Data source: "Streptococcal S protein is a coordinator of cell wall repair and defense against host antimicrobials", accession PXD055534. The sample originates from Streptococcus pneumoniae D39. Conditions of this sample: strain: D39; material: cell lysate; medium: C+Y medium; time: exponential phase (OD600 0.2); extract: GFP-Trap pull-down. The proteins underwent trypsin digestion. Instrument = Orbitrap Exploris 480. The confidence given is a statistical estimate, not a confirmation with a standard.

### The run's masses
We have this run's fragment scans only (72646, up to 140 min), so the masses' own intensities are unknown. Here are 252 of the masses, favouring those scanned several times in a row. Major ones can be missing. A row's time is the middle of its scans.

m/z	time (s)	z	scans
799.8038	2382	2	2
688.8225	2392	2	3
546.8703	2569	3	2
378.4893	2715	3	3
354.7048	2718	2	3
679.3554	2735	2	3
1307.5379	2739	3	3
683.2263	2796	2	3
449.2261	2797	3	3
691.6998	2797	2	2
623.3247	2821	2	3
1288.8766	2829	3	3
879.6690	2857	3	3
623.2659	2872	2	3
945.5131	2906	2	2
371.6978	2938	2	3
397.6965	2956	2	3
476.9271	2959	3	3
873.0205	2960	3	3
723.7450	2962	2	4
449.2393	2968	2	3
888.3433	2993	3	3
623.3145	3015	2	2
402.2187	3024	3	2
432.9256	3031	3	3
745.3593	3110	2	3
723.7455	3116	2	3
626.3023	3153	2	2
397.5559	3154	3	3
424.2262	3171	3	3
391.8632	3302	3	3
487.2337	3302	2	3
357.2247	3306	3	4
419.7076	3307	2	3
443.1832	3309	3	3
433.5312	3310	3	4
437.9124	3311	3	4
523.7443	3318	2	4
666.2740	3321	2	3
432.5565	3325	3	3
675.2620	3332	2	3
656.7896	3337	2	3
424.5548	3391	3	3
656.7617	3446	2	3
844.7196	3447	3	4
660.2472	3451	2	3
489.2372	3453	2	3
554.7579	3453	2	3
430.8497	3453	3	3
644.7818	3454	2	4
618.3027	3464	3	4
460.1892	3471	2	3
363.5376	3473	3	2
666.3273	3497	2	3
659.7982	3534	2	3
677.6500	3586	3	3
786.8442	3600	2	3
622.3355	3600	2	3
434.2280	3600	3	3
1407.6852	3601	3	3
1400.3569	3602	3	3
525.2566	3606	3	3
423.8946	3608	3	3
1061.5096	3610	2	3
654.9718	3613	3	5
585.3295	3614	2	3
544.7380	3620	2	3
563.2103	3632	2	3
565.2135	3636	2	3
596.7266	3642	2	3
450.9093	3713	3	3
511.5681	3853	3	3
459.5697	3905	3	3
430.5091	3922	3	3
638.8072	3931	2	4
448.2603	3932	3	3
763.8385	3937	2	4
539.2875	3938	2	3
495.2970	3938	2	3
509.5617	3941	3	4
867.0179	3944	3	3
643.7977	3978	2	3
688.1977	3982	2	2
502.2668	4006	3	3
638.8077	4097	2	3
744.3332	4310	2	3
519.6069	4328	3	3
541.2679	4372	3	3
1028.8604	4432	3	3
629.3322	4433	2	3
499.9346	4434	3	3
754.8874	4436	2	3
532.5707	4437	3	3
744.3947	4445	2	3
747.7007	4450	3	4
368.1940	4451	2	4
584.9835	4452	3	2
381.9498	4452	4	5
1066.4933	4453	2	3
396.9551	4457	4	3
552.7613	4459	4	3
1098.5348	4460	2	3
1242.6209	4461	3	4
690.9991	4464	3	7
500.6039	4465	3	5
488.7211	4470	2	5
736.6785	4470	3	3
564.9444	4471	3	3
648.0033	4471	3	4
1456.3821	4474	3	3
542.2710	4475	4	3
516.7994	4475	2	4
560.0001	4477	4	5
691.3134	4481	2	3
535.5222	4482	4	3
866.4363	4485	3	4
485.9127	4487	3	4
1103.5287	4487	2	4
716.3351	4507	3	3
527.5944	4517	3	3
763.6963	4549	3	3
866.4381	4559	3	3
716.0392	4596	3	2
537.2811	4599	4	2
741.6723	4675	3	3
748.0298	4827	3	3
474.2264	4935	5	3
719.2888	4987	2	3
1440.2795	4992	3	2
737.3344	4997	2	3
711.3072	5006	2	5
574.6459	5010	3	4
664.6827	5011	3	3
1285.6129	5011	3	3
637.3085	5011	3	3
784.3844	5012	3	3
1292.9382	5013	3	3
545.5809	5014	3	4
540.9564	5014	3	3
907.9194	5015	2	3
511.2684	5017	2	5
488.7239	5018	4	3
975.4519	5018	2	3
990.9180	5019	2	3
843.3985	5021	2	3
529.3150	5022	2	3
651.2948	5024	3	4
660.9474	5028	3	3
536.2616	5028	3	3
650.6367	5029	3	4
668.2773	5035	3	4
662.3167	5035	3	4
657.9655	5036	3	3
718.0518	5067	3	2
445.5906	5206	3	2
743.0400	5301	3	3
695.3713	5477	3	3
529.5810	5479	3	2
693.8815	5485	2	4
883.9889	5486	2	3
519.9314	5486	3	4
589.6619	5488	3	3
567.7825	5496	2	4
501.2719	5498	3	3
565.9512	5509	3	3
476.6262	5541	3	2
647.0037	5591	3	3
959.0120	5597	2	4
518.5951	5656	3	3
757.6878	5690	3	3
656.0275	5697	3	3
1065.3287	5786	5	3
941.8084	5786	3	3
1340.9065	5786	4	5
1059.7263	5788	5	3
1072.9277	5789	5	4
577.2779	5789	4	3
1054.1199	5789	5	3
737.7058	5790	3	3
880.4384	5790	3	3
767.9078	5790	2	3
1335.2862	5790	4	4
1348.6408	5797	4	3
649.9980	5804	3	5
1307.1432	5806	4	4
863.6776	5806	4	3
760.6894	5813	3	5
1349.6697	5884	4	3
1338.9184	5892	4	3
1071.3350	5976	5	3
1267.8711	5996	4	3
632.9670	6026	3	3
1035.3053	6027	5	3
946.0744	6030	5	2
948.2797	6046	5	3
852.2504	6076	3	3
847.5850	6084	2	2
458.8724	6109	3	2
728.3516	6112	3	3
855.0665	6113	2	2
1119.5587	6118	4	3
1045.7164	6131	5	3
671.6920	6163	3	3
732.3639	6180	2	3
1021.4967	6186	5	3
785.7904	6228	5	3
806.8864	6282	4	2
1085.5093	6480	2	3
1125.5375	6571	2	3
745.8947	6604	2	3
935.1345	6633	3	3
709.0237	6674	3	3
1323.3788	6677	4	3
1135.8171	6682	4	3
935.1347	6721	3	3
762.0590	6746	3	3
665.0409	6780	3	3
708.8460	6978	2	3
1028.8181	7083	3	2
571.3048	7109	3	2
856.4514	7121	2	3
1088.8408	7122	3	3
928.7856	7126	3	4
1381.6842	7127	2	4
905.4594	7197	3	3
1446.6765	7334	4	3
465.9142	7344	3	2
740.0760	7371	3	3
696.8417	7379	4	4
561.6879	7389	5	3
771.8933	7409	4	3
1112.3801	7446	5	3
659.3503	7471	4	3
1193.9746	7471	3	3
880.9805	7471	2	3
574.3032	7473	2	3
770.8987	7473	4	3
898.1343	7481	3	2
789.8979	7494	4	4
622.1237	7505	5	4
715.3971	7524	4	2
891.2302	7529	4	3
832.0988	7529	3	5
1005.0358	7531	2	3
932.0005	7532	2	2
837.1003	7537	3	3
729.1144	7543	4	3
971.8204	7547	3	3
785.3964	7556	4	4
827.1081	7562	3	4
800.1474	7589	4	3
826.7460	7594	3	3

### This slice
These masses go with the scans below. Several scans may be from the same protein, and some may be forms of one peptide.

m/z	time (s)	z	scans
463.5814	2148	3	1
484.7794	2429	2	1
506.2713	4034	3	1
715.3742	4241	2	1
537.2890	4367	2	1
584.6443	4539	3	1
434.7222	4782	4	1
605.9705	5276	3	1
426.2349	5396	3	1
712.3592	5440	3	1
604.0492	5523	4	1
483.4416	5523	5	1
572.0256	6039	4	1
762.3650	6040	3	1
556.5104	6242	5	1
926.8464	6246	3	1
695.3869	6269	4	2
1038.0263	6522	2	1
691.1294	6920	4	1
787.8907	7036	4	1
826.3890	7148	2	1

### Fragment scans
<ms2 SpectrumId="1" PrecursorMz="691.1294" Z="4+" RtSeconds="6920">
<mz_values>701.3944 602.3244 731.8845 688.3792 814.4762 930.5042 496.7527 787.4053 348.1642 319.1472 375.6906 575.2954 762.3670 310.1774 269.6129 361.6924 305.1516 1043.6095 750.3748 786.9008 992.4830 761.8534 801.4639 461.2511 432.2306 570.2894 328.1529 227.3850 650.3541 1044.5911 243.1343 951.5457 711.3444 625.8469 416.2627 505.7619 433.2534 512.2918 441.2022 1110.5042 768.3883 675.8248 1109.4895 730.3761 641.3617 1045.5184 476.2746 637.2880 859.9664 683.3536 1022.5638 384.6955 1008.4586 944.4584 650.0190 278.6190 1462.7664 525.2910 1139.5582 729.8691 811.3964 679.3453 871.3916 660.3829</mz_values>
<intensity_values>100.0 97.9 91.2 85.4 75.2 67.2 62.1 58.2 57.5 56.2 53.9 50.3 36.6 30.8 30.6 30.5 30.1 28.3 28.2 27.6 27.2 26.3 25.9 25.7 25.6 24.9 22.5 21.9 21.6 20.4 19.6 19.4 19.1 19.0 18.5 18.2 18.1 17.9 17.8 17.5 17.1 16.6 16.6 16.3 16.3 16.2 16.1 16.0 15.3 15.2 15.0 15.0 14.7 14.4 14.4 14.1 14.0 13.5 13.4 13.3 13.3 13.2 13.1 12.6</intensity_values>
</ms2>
Sequence: (pyro)-QVHINIIEIKQPDLDAHLVGEGIAR - secure
Protein: Small ribosomal subunit protein uS3 (rpsC, Q04MN0)
Marked peaks:
m/z 243.1343: internal-IE
m/z 348.1642: b3+
m/z 416.2627: y4+
m/z 433.2534: a4+
m/z 461.2511: b4+
m/z 476.2746: y9++
m/z 575.2954: b5+
m/z 602.3244: y6+
m/z 625.8469: y12++
m/z 641.3617: b11-H2O++
m/z 650.0190: b17+++
m/z 650.3541: b17+++ M+1
m/z 660.3829: a6+
m/z 683.3536: y13++
m/z 688.3792: b6+
m/z 701.3944: y7+
m/z 731.8845: y14++
m/z 786.9008: y15-H2O++
m/z 787.4053: y15-NH3++
m/z 801.4639: b7+
m/z 814.4762: y8+
m/z 859.9664: y16++
m/z 930.5042: b8+
m/z 951.5457: y9+
m/z 1022.5638: y10+
m/z 1462.7664: y14+

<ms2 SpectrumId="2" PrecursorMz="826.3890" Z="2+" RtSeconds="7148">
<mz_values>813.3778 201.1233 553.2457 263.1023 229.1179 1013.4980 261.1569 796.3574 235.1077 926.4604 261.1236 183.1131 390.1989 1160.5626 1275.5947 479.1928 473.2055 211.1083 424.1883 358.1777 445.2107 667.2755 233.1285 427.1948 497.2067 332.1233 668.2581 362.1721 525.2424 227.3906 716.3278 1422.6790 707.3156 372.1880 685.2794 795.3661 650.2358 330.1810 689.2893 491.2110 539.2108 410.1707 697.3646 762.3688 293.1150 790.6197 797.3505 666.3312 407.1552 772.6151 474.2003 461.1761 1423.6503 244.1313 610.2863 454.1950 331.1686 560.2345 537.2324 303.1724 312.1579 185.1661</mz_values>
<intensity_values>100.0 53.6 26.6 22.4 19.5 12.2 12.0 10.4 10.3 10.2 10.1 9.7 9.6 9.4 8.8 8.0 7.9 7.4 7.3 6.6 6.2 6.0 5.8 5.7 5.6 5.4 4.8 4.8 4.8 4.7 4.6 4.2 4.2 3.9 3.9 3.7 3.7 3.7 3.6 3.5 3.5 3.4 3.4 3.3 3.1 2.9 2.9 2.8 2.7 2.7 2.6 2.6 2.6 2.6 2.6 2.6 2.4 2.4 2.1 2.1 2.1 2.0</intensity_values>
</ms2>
Sequence: EVFDFSIPYYENK via the M+1 peak - secure
Protein: Amino acid ABC transporter, amino acid-binding protein (SPD_1226, A0A0H2ZQB5)
Marked peaks:
m/z 201.1233: a2+
m/z 211.1083: b2-H2O+
m/z 229.1179: b2+
m/z 233.1285: internal-PY-CO
m/z 235.1077: internal-FS
m/z 244.1313: y2-NH3+
m/z 261.1236: internal-PY
m/z 261.1569: y2+
m/z 263.1023: internal-FD
m/z 293.1150: internal-YE
m/z 358.1777: b3-H2O+
m/z 362.1721: internal-VFD
m/z 372.1880: y3-H2O+
m/z 390.1989: y3+
m/z 407.1552: internal-YEN
m/z 410.1707: internal-FDF
m/z 424.1883: internal-PYY
m/z 473.2055: b4-H2O+
m/z 491.2110: b4+
m/z 497.2067: internal-FDFS
m/z 667.2755: internal-PYYEN
m/z 707.3156: b6-H2O+
m/z 716.3278: y5+
m/z 795.3661: y6-H2O+
m/z 796.3574: y6-NH3+
m/z 813.3778: y6+
m/z 926.4604: y7+
m/z 1013.4980: y8+
m/z 1160.5626: y9+
m/z 1275.5947: y10+
m/z 1422.6790: y11+

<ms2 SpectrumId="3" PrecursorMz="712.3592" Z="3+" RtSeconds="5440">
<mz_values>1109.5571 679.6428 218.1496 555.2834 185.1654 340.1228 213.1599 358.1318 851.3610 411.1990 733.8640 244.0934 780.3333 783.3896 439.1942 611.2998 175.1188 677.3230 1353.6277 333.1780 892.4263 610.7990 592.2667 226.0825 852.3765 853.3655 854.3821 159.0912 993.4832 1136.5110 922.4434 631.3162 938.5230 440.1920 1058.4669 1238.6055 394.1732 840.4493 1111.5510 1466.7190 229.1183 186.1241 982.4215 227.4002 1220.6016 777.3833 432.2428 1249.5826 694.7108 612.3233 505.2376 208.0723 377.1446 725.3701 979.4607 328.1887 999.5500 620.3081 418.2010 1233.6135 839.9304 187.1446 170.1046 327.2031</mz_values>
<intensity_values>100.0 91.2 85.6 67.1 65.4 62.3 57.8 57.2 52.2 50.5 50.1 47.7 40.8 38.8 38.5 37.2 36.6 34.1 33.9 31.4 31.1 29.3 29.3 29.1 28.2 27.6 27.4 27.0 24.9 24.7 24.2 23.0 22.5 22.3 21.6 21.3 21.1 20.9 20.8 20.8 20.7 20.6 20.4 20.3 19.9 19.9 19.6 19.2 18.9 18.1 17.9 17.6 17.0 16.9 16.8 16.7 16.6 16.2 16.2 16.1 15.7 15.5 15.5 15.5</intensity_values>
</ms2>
Sequence: ENNVLVLDEPTNHLDVDAK - secure
Protein: ABC transporter, ATP-binding protein (SPD_0671, A0A0H2ZN36)
Marked peaks:
m/z 185.1654: internal-VL-CO
m/z 213.1599: internal-VL
m/z 218.1496: y2+
m/z 226.0825: b2-H2O+
m/z 229.1183: internal-LD
m/z 244.0934: b2+
m/z 327.2031: internal-NVL
m/z 328.1887: internal-VLD
m/z 333.1780: y3+
m/z 340.1228: b3-H2O+
m/z 358.1318: b3+
m/z 432.2428: y4+
m/z 439.1942: b4-H2O+
m/z 555.2834: y10++
m/z 610.7990: y11-H2O++
m/z 611.2998: y11-NH3++
m/z 677.3230: y12++
m/z 733.8640: y13++
m/z 783.3896: y14++
m/z 839.9304: y15++
m/z 1109.5571: y10+
m/z 1220.6016: y11-H2O+
m/z 1238.6055: y11+
m/z 1353.6277: y12+
m/z 1466.7190: y13+

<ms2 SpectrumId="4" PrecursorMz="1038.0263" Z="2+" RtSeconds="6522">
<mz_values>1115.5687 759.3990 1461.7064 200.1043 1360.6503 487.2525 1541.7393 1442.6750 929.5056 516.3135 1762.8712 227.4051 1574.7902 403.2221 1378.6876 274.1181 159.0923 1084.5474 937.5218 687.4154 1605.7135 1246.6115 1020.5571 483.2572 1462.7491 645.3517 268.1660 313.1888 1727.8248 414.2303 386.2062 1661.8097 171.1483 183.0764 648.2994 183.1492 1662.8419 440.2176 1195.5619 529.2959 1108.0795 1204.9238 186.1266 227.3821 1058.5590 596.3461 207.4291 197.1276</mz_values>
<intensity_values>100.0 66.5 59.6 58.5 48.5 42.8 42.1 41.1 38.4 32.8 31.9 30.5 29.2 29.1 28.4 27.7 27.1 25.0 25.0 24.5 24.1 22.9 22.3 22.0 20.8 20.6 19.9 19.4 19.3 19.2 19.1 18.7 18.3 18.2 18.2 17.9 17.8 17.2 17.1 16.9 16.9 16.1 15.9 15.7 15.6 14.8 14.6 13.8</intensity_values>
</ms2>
Sequence: AQLTSLTNMGEAVNELQAGK - secure
Protein: Amino acid ABC transporter, amino acid-binding protein (SPD_1226, A0A0H2ZQB5)
Marked peaks:
m/z 183.0764: b2-NH3+
m/z 200.1043: b2+
m/z 313.1888: b3+
m/z 386.2062: y4-NH3+
m/z 403.2221: y4+
m/z 414.2303: b4+
m/z 483.2572: b5-H2O+
m/z 516.3135: y5+
m/z 596.3461: b6-H2O+
m/z 645.3517: y6+
m/z 759.3990: y7+
m/z 929.5056: y9+
m/z 1058.5590: y10+
m/z 1115.5687: y11+
m/z 1246.6115: y12+
m/z 1360.6503: y13+
m/z 1461.7064: y14+
m/z 1541.7393: b15-H2O+
m/z 1574.7902: y15+
m/z 1661.8097: y16+
m/z 1762.8712: y17+

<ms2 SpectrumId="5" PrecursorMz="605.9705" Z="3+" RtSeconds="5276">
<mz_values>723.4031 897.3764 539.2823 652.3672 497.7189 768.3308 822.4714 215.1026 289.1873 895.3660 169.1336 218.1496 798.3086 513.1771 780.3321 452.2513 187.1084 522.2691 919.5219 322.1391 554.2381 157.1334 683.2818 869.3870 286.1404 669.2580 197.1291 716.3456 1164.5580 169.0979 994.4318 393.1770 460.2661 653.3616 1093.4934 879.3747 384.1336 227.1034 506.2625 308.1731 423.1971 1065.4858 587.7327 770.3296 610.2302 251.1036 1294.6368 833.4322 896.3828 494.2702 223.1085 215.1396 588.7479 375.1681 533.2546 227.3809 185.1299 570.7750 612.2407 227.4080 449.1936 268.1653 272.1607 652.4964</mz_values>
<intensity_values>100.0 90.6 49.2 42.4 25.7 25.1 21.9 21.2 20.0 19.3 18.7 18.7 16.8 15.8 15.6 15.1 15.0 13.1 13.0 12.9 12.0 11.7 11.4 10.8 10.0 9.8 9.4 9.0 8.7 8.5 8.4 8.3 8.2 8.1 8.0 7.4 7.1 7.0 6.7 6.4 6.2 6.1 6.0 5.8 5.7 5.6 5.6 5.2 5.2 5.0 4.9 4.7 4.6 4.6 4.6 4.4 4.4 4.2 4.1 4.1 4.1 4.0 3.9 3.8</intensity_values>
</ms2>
Sequence: VDAVHMDEPVALSYAAK - secure
Protein: Amino acid ABC transporter, amino acid-binding protein (SPD_1226, A0A0H2ZQB5)
Marked peaks:
m/z 157.1334: internal-AL-CO
m/z 169.1336: internal-PV-CO
m/z 185.1299: internal-AL
m/z 187.1084: a2+
m/z 197.1291: internal-PV
m/z 215.1026: b2+
m/z 218.1496: y2+
m/z 223.1085: internal-SY-CO
m/z 227.1034: internal-EP
m/z 251.1036: internal-SY
m/z 268.1653: internal-PVA
m/z 272.1607: y3-NH3+
m/z 286.1404: b3+
m/z 289.1873: y3+
m/z 308.1731: internal-AVH
m/z 322.1391: internal-SYA
m/z 384.1336: internal-HMD
m/z 393.1770: internal-SYAA
m/z 423.1971: internal-DAVH
m/z 449.1936: b8++
m/z 452.2513: y4+
m/z 460.2661: y9++
m/z 494.2702: a5+
m/z 497.7189: b9++
m/z 513.1771: internal-HMDE
m/z 522.2691: b5+
m/z 539.2823: y5+
m/z 652.3672: y6+
m/z 716.3456: y13++
m/z 723.4031: y7+
m/z 768.3308: b7+
m/z 822.4714: y8+
m/z 869.3870: a8+
m/z 879.3747: b8-H2O+
m/z 897.3764: b8+
m/z 919.5219: y9+
m/z 994.4318: b9+
m/z 1093.4934: b10+
m/z 1294.6368: y12+

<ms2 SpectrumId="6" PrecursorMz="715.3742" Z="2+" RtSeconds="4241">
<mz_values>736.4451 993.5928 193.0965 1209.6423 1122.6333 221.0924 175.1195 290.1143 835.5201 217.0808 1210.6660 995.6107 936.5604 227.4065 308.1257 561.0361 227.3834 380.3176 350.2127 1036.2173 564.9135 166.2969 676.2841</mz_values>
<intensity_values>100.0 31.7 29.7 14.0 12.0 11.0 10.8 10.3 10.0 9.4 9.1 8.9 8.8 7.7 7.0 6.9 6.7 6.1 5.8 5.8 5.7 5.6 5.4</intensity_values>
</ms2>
Sequence: GYSEGTVPLHTLR - secure
Protein: Small ribosomal subunit protein uS3 (rpsC, Q04MN0)
Marked peaks:
m/z 175.1195: y1+
m/z 193.0965: a2+
m/z 217.0808: internal-SE
m/z 221.0924: b2+
m/z 290.1143: b3-H2O+
m/z 308.1257: b3+
m/z 676.2841: b7-H2O+
m/z 736.4451: y6+
m/z 835.5201: y7+
m/z 936.5604: y8+
m/z 993.5928: y9+
m/z 1122.6333: y10+
m/z 1209.6423: y11+

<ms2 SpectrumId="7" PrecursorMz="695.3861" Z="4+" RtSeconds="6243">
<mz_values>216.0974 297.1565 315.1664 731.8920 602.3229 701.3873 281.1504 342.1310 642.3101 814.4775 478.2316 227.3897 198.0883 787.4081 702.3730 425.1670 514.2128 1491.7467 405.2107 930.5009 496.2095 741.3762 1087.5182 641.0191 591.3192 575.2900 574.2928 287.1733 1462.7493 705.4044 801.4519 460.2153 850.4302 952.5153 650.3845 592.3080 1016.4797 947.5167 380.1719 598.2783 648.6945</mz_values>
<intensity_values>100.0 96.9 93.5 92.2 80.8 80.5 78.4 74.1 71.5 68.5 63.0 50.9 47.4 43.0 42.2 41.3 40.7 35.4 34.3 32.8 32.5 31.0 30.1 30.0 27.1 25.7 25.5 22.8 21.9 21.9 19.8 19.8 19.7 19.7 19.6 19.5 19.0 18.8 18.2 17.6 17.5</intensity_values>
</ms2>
Relative to scan 1, this peptide measures about 17.03 Da heavier. Recurring here: scan 1's y6+, y7+, y8+, y14+ and y14++. Shifted by that mass: that scan's b6+ to 705.4044, b8+ to 947.5167.
Sequence: QVHINIIEIKQPDLDAHLVGEGIAR - probable
Protein: Small ribosomal subunit protein uS3 (rpsC, Q04MN0)
Marked peaks:
m/z 575.2900: b5-NH3+
m/z 602.3229: y6+
m/z 650.3845: b11-NH3++
m/z 701.3873: y7+
m/z 705.4044: b6+
m/z 731.8920: y14++
m/z 787.4081: y15-NH3++
m/z 801.4519: b7-NH3+
m/z 814.4775: y8+
m/z 930.5009: b8-NH3+
m/z 947.5167: b8+
m/z 1462.7493: y14+

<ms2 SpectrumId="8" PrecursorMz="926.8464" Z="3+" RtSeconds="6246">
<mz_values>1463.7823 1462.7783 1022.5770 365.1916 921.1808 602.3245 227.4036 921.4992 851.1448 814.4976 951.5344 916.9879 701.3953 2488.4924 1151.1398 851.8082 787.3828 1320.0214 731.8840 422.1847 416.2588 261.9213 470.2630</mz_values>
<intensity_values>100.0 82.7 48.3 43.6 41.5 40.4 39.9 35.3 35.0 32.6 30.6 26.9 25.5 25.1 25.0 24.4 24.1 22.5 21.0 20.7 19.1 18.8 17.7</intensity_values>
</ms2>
Same neutral mass as scan 7, at another charge and at about the same time. Shared peaks include that scan's y6+, y7+, y14+ and y14++.
Sequence: QVHINIIEIKQPDLDAHLVGEGIAR - probable
Protein: Small ribosomal subunit protein uS3 (rpsC, Q04MN0)
Marked peaks:
m/z 365.1916: b3+
m/z 416.2588: y4+
m/z 470.2630: internal-NIIE
m/z 602.3245: y6+
m/z 701.3953: y7+
m/z 731.8840: y14++
m/z 921.1808: parent-NH3+++
m/z 951.5344: y9+
m/z 1022.5770: y10+
m/z 1151.1398: y21++
m/z 1462.7783: y14+
m/z 1463.7823: y14+ M+1

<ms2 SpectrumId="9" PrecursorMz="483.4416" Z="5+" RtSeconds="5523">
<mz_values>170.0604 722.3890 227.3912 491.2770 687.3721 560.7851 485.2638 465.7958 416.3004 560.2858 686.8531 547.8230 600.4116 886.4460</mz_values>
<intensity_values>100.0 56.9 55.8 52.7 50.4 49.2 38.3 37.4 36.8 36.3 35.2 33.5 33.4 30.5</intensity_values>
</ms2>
Sequence: WYAEKEYADYLHEDLAIRK - probable
Protein: Small ribosomal subunit protein uS3 (rpsC, Q04MN0)
Marked peaks:
m/z 416.3004: y3+
m/z 491.2770: y8++
m/z 547.8230: y9++
m/z 600.4116: y5+
m/z 686.8531: y11++
m/z 722.3890: y12++

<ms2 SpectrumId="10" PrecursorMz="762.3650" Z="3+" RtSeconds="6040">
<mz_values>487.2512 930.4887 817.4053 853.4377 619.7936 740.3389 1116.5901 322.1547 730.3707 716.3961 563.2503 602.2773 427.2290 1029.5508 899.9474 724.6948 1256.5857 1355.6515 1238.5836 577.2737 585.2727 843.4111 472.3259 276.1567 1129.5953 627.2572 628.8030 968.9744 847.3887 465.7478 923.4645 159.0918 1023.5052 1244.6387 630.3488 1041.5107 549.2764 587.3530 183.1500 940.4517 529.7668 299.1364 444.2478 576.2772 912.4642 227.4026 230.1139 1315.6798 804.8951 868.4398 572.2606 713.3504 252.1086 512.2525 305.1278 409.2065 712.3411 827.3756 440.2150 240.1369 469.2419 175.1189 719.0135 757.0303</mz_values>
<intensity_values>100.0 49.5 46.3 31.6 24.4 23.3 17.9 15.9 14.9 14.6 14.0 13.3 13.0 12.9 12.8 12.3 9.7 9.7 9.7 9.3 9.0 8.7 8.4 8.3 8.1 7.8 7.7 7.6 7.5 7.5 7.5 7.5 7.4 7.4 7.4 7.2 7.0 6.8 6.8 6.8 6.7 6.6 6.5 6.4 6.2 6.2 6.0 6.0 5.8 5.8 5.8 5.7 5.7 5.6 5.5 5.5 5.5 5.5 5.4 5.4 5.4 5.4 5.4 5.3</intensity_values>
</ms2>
Sequence: WYAEKEYADYLHEDLAIR - secure
Protein: Small ribosomal subunit protein uS3 (rpsC, Q04MN0)
Marked peaks:
m/z 159.0918: immonium W
m/z 175.1189: y1+
m/z 322.1547: a2+
m/z 427.2290: y7++
m/z 472.3259: y4+
m/z 587.3530: y5+
m/z 716.3961: y6+
m/z 853.4377: y7+
m/z 868.4398: y14++
m/z 1041.5107: y17-NH3++
m/z 1129.5953: y9+
m/z 1244.6387: y10+
m/z 1315.6798: y11+

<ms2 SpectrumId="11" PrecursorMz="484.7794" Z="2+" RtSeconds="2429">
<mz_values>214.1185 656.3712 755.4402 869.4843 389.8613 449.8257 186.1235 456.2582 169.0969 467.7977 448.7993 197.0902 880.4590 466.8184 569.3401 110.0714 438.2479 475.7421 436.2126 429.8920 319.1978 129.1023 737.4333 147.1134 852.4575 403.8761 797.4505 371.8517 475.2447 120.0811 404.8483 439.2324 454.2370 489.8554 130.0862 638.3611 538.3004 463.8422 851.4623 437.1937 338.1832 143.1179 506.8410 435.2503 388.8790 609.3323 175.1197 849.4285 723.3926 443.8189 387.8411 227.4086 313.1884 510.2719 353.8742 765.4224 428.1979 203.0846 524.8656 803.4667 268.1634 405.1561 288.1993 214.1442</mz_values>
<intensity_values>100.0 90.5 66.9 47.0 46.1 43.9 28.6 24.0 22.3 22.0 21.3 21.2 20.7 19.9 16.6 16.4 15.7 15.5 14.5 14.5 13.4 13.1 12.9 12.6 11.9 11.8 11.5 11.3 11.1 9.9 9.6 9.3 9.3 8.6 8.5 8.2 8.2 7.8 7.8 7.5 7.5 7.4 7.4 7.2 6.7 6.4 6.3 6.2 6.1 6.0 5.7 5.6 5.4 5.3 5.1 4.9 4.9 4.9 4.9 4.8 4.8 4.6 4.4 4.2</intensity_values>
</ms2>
Sequence: VNVSLHTAK - secure
Protein: Small ribosomal subunit protein uS3 (rpsC, Q04MN0)
Marked peaks:
m/z 110.0714: immonium H
m/z 129.1023: y1-H2O+
m/z 130.0862: y1-NH3+
m/z 147.1134: y1+
m/z 186.1235: a2+
m/z 197.0902: b2-NH3+
m/z 214.1185: b2+
m/z 313.1884: b3+
m/z 319.1978: y3+
m/z 338.1832: internal-SLH
m/z 435.2503: y8++
m/z 438.2479: y4-H2O+
m/z 439.2324: y4-NH3+
m/z 456.2582: y4+
m/z 569.3401: y5+
m/z 638.3611: y6-H2O+
m/z 656.3712: y6+
m/z 737.4333: y7-H2O+
m/z 755.4402: y7+
m/z 851.4623: y8-H2O+
m/z 852.4575: y8-NH3+
m/z 869.4843: y8+

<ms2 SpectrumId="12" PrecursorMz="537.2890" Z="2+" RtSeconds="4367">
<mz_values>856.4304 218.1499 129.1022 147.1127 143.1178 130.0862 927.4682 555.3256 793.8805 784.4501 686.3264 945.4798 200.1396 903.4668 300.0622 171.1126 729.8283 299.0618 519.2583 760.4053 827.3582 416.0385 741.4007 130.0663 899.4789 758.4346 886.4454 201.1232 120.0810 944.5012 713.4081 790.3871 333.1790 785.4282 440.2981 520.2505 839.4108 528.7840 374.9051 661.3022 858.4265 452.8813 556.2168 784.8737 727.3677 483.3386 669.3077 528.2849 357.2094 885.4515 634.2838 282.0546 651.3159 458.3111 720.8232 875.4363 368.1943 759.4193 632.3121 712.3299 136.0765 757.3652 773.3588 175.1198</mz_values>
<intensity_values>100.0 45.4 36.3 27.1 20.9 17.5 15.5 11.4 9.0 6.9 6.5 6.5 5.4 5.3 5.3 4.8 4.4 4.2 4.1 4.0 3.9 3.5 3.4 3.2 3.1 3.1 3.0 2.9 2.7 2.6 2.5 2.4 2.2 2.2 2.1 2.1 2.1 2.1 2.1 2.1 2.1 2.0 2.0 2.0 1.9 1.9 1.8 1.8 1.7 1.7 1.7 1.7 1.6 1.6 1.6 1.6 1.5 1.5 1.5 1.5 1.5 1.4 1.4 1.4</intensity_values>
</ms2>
Sequence: GIIRDWDAK - secure
Protein: Small ribosomal subunit protein uS3 (rpsC, Q04MN0)
Marked peaks:
m/z 129.1022: y1-H2O+
m/z 130.0862: y1-NH3+
m/z 143.1178: a2+
m/z 147.1127: y1+
m/z 171.1126: b2+
m/z 200.1396: y2-H2O+
m/z 201.1232: y2-NH3+
m/z 218.1499: y2+
m/z 333.1790: y3+
m/z 440.2981: b4+
m/z 519.2583: y4+
m/z 528.2849: parent-H2O++
m/z 528.7840: parent-H2O++ M+1
m/z 555.3256: b5+
m/z 634.2838: y5+
m/z 713.4081: a6+
m/z 741.4007: b6+
m/z 773.3588: y6-NH3+
m/z 790.3871: y6+
m/z 839.4108: b7-NH3+
m/z 856.4304: b7+
m/z 885.4515: y7-H2O+
m/z 886.4454: y7-NH3+
m/z 899.4789: a8+
m/z 903.4668: y7+
m/z 927.4682: b8+

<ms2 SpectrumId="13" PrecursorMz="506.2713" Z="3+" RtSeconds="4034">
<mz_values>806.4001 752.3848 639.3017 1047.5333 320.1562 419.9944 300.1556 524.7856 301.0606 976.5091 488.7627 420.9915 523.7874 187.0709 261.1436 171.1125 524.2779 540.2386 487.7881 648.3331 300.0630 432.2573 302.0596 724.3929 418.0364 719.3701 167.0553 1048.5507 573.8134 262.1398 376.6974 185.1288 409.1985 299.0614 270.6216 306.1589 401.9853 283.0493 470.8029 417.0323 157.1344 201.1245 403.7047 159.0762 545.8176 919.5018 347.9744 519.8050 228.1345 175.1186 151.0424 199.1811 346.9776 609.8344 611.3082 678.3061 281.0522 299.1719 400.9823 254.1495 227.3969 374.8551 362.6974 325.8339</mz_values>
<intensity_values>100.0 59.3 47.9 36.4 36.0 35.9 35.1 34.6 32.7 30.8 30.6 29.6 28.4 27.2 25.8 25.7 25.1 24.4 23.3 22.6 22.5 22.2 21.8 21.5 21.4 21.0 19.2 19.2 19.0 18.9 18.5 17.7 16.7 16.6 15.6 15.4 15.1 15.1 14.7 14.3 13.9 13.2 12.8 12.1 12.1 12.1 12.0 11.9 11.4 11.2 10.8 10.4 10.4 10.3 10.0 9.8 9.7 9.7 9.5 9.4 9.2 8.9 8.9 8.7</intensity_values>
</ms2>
Sequence: ADLAVAGISATDERK - secure
Protein: Amino acid ABC transporter, amino acid-binding protein (SPD_1226, A0A0H2ZQB5)
Marked peaks:
m/z 159.0762: a2+
m/z 187.0709: b2+
m/z 228.1345: internal-VAG
m/z 299.1719: internal-AVAG
m/z 300.1556: b3+
m/z 403.7047: y7++
m/z 432.2573: y3+
m/z 488.7627: y9++
m/z 524.2779: y10++
m/z 573.8134: y11++
m/z 648.3331: y5+
m/z 719.3701: y6+
m/z 806.4001: y7+
m/z 919.5018: y8+
m/z 976.5091: y9+
m/z 1047.5333: y10+

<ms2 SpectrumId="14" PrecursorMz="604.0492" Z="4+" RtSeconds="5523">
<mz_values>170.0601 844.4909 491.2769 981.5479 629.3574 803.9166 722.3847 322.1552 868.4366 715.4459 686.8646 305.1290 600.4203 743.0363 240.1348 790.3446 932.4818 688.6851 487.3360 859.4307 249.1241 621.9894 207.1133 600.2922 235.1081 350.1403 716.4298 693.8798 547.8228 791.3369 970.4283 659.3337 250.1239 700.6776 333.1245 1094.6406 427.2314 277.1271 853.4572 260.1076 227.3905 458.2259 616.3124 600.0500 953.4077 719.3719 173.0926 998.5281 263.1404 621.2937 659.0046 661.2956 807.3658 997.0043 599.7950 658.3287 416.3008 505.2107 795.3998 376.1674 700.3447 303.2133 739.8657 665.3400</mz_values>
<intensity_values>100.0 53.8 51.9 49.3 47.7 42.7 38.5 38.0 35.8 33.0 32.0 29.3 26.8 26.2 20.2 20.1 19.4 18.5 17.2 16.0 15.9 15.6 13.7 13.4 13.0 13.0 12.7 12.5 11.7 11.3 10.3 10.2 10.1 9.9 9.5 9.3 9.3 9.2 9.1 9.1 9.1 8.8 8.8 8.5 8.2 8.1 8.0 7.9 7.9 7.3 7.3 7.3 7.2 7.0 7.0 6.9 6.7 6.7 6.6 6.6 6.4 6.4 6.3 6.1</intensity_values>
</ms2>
Same neutral mass as scan 9, at another charge and at about the same time. Shared peaks include scan 9's y3+, y5+, y8++, y9++, y11++ and y12++.
Sequence: WYAEKEYADYLHEDLAIRK - secure
Protein: Small ribosomal subunit protein uS3 (rpsC, Q04MN0)
Marked peaks:
m/z 207.1133: internal-YA-CO
m/z 235.1081: internal-YA
m/z 303.2133: y2+
m/z 322.1552: a2+
m/z 416.3008: y3+
m/z 458.2259: internal-AEKE
m/z 487.3360: y4+
m/z 491.2769: y8++
m/z 547.8228: y9++
m/z 599.7950: parent-NH3++++
m/z 600.0500: parent-NH3++++ M+1
m/z 600.4203: y5+
m/z 621.9894: y15+++
m/z 629.3574: y10++
m/z 661.2956: b5-NH3+
m/z 686.8646: y11++
m/z 688.6851: y17+++
m/z 715.4459: y6+
m/z 722.3847: y12++
m/z 743.0363: y18+++
m/z 790.3446: b6-NH3+
m/z 795.3998: y13-NH3++
m/z 803.9166: y13++
m/z 807.3658: b6+
m/z 844.4909: y7+
m/z 859.4307: y14-H2O++
m/z 868.4366: y14++
m/z 932.4818: y15++
m/z 953.4077: b7-NH3+
m/z 970.4283: b7+
m/z 981.5479: y8+
m/z 997.0043: y16++
m/z 1094.6406: y9+

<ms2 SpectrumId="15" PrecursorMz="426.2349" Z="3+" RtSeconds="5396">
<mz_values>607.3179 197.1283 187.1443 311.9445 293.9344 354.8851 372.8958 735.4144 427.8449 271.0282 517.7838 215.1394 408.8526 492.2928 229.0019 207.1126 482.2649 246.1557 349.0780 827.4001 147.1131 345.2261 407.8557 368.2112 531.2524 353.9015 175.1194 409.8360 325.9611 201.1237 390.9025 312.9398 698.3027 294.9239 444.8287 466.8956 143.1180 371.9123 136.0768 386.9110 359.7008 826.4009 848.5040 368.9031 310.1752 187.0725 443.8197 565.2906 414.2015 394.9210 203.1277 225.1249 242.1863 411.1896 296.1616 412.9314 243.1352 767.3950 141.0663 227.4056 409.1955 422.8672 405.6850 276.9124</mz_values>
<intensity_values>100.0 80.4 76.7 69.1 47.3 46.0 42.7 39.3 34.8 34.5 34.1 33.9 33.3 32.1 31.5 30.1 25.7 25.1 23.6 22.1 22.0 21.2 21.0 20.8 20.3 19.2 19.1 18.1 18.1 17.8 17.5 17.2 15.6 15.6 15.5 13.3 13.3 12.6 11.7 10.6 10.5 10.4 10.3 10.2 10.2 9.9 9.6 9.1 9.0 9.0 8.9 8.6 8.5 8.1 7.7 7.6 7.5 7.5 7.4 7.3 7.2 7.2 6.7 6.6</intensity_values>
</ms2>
Sequence: EIADLKDFVAR - secure
Protein: ABC transporter, ATP-binding protein (SPD_0671, A0A0H2ZN36)
Marked peaks:
m/z 175.1194: y1+
m/z 215.1394: a2+
m/z 225.1249: b2-H2O+
m/z 243.1352: b2+
m/z 246.1557: y2+
m/z 296.1616: b3-H2O+
m/z 345.2261: y3+
m/z 359.7008: y6-NH3++
m/z 368.2112: y6++
m/z 411.1896: b4-H2O+
m/z 482.2649: y8++
m/z 492.2928: y4+
m/z 517.7838: y9++
m/z 607.3179: y5+
m/z 735.4144: y6+
m/z 767.3950: b7-H2O+
m/z 848.5040: y7+

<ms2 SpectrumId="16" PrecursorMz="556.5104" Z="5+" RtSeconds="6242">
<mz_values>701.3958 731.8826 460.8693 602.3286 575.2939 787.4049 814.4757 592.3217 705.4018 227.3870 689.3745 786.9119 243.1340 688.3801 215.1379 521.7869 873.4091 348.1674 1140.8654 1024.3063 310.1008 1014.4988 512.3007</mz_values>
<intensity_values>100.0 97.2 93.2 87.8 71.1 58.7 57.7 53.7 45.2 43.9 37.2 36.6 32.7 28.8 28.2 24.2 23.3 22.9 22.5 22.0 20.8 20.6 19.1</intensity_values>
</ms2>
The same neutral mass as scan 7, in a different charge state and at about the same time. Shared peaks include scan 7's b6+, y6+, y7+, y8+ and y14++.
Sequence: QVHINIIEIKQPDLDAHLVGEGIAR - probable
Protein: Small ribosomal subunit protein uS3 (rpsC, Q04MN0)
Marked peaks:
m/z 215.1379: internal-IE-CO
m/z 243.1340: internal-IE
m/z 348.1674: b3-NH3+
m/z 575.2939: b5-NH3+
m/z 592.3217: b5+
m/z 602.3286: y6+
m/z 688.3801: b6-NH3+
m/z 701.3958: y7+
m/z 705.4018: b6+
m/z 731.8826: y14++
m/z 786.9119: y15-H2O++
m/z 787.4049: y15-NH3++
m/z 814.4757: y8+

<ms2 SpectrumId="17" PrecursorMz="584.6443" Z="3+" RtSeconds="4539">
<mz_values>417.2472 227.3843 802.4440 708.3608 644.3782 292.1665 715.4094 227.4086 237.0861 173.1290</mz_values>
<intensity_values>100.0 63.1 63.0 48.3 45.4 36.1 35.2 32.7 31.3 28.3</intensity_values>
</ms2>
Sequence: YKDLTSLESANIAAQK - probable
Protein: Amino acid ABC transporter, amino acid-binding protein (SPD_1226, A0A0H2ZQB5)
Marked peaks:
m/z 292.1665: b2+
m/z 417.2472: y4+
m/z 644.3782: y6+
m/z 708.3608: b6+
m/z 715.4094: y7+
m/z 802.4440: y8+

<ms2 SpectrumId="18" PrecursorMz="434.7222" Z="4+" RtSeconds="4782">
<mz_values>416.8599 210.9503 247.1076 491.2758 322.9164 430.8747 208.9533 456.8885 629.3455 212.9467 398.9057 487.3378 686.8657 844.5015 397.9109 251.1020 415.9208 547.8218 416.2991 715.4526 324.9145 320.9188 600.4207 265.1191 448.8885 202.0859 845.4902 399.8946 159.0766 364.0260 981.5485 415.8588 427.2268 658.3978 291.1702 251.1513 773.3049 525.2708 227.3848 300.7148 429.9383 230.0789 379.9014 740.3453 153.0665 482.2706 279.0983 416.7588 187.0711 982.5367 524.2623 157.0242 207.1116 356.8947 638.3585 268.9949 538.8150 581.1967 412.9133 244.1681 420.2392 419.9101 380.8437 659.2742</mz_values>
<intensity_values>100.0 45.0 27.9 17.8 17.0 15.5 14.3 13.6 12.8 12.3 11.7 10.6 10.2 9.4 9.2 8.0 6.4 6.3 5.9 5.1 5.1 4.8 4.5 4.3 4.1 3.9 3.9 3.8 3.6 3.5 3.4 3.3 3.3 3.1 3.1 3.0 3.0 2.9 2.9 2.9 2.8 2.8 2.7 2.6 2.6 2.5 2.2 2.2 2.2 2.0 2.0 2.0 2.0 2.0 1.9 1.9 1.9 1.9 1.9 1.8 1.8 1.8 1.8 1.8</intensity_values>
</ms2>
Against scan 14, this peptide measures about 677.31 Da lighter. Recurring here: that scan's y5+, y6+, y7+, y8+, y8++, y9++, y10++ and y11++.
Sequence: EYADYLHEDLAIRK - secure
Protein: Small ribosomal subunit protein uS3 (rpsC, Q04MN0)
Marked peaks:
m/z 244.1681: y4++
m/z 265.1191: a2+
m/z 300.7148: y5++
m/z 416.2991: y3+
m/z 419.9101: y10+++
m/z 482.2706: y8-H2O++
m/z 487.3378: y4+
m/z 491.2758: y8++
m/z 538.8150: y9-H2O++
m/z 547.8218: y9++
m/z 600.4207: y5+
m/z 629.3455: y10++
m/z 686.8657: y11++
m/z 715.4526: y6+
m/z 844.5015: y7+
m/z 981.5485: y8+

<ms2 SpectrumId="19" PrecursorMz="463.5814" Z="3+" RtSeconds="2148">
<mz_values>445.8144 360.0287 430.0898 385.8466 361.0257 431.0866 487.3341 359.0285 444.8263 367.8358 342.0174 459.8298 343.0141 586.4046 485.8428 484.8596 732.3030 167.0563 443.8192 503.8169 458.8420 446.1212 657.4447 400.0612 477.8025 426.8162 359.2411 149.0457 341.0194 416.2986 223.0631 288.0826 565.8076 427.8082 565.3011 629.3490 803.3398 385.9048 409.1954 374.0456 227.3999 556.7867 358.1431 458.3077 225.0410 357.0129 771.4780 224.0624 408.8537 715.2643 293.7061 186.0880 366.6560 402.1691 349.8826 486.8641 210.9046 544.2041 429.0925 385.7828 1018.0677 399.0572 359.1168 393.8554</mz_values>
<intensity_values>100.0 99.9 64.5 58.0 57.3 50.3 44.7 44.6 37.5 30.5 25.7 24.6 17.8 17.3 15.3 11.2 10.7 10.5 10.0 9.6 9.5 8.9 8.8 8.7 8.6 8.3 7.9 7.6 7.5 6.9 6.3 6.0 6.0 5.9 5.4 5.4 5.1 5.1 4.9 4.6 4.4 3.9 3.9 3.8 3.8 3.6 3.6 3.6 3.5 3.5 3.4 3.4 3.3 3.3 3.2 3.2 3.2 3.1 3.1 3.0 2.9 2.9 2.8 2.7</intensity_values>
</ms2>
Sequence: MKDGDANAVALRK - probable
Protein: Amino acid ABC transporter, amino acid-binding protein (SPD_1226, A0A0H2ZQB5)
Marked peaks:
m/z 293.7061: y5++
m/z 358.1431: b3-NH3+
m/z 366.6560: b7++
m/z 402.1691: b8++
m/z 416.2986: y3+
m/z 487.3341: y4+
m/z 556.7867: y11-NH3++
m/z 565.3011: y11++
m/z 565.8076: y11++ M+1
m/z 586.4046: y5+
m/z 629.3490: y12++
m/z 657.4447: y6+
m/z 715.2643: b7-NH3+
m/z 732.3030: b7+
m/z 771.4780: y7+
m/z 803.3398: b8+

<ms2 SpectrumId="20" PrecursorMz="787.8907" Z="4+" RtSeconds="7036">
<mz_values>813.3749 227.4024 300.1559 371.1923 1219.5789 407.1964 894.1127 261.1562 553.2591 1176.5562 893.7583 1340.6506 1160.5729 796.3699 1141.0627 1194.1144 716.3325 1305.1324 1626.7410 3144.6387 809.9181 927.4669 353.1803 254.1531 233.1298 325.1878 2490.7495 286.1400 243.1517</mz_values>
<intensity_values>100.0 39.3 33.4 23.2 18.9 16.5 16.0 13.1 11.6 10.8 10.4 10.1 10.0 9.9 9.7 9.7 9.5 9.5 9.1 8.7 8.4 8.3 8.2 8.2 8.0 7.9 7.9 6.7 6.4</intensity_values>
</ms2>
Sequence: ADLAVAGISATDERKEVFDFSIPYYENK - probable
Protein: Amino acid ABC transporter, amino acid-binding protein (SPD_1226, A0A0H2ZQB5)
Marked peaks:
m/z 261.1562: y2+
m/z 300.1559: b3+
m/z 353.1803: b4-H2O+
m/z 371.1923: b4+
m/z 407.1964: y6++
m/z 553.2591: y4+
m/z 716.3325: y5+
m/z 813.3749: y6+
m/z 893.7583: y23+++
m/z 1160.5729: y9+
m/z 1219.5789: y20++

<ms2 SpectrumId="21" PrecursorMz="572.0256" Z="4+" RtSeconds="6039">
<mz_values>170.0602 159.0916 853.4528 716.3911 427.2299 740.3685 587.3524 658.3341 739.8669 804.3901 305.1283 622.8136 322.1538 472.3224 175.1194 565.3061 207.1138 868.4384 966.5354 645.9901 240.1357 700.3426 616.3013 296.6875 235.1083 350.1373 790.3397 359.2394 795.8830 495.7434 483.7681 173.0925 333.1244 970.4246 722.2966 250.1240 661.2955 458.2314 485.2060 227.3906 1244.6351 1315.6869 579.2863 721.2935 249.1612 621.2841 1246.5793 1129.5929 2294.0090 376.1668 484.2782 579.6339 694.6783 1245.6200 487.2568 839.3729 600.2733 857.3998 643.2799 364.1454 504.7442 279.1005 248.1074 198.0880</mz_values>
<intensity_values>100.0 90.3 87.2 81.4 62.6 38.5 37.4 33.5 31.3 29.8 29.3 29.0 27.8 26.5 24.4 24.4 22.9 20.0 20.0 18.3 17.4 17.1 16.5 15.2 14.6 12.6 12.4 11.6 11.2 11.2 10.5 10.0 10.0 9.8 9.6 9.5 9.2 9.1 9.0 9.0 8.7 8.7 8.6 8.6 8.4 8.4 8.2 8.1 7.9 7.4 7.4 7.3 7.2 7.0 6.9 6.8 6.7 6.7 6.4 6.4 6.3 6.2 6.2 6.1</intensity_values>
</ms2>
The same neutral mass as scan 10, at another charge and at about the same time. The peaks in common include scan 10's y5+, y6+, y7+, y7++, y9+, y10+, y11+ and y14++.
Sequence: WYAEKEYADYLHEDLAIR - secure
Protein: Small ribosomal subunit protein uS3 (rpsC, Q04MN0)
Marked peaks:
m/z 159.0916: immonium W
m/z 175.1194: y1+
m/z 207.1138: internal-YA-CO
m/z 235.1083: internal-YA
m/z 322.1538: a2+
m/z 350.1373: internal-YAD
m/z 359.2394: y3+
m/z 427.2299: y7++
m/z 472.3224: y4+
m/z 483.7681: y8++
m/z 565.3061: y9++
m/z 579.2863: y14+++
m/z 587.3524: y5+
m/z 622.8136: y10++
m/z 645.9901: y16+++
m/z 658.3341: y11++
m/z 661.2955: b5-NH3+
m/z 700.3426: y17+++
m/z 716.3911: y6+
m/z 739.8669: y12++
m/z 740.3685: y12++ M+1
m/z 790.3397: b6-NH3+
m/z 795.8830: y13-NH3++
m/z 804.3901: y13++
m/z 853.4528: y7+
m/z 868.4384: y14++
m/z 966.5354: y8+
m/z 970.4246: b7+
m/z 1129.5929: y9+
m/z 1244.6351: y10+
m/z 1315.6869: y11+

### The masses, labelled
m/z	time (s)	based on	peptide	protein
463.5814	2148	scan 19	MKDGDANAVALRK	Amino acid ABC transporter, amino acid-binding protein (A0A0H2ZQB5)
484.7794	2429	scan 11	VNVSLHTAK	rpsC
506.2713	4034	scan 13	ADLAVAGISATDERK	Amino acid ABC transporter, amino acid-binding protein (A0A0H2ZQB5)
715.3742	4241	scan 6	GYSEGTVPLHTLR	rpsC
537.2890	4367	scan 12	GIIRDWDAK	rpsC
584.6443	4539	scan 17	YKDLTSLESANIAAQK	Amino acid ABC transporter, amino acid-binding protein (A0A0H2ZQB5)
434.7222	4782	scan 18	EYADYLHEDLAIRK	rpsC
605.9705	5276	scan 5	VDAVHMDEPVALSYAAK	Amino acid ABC transporter, amino acid-binding protein (A0A0H2ZQB5)
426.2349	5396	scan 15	EIADLKDFVAR	ABC transporter, ATP-binding protein (A0A0H2ZN36)
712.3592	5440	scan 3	ENNVLVLDEPTNHLDVDAK	ABC transporter, ATP-binding protein (A0A0H2ZN36)
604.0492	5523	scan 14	WYAEKEYADYLHEDLAIRK	rpsC
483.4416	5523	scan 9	WYAEKEYADYLHEDLAIRK	rpsC
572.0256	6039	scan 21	WYAEKEYADYLHEDLAIR	rpsC
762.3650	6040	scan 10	WYAEKEYADYLHEDLAIR	rpsC
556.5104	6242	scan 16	QVHINIIEIKQPDLDAHLVGEGIAR	rpsC
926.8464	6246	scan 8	QVHINIIEIKQPDLDAHLVGEGIAR	rpsC
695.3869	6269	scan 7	QVHINIIEIKQPDLDAHLVGEGIAR	rpsC
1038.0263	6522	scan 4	AQLTSLTNMGEAVNELQAGK	Amino acid ABC transporter, amino acid-binding protein (A0A0H2ZQB5)
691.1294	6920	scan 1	(pyro)-QVHINIIEIKQPDLDAHLVGEGIAR	rpsC
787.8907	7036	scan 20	ADLAVAGISATDERKEVFDFSIPYYENK	Amino acid ABC transporter, amino acid-binding protein (A0A0H2ZQB5)
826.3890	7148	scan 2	EVFDFSIPYYENK via the M+1 peak	Amino acid ABC transporter, amino acid-binding protein (A0A0H2ZQB5)

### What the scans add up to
- Scans 1, 6, 7, 8, 9, 10, 11, 12, 14, 16, 18 and 21: 7 peptides of Small ribosomal subunit protein uS3 (rpsC, Q04MN0). These scans cover residues 13-40, 63-71, 97-121 and 166-178 of its 217 residues.
- Scans 2, 4, 5, 13, 17, 19 and 20: 7 peptides of Amino acid ABC transporter, amino acid-binding protein (SPD_1226, A0A0H2ZQB5). These scans cover residues 103-130, 143-158, 173-209 and 222-234 of its 271 residues.
- Scans 3 and 15: 2 peptides of ABC transporter, ATP-binding protein (SPD_0671, A0A0H2ZN36). These scans cover residues 267-277 and 457-475 of its 513 residues.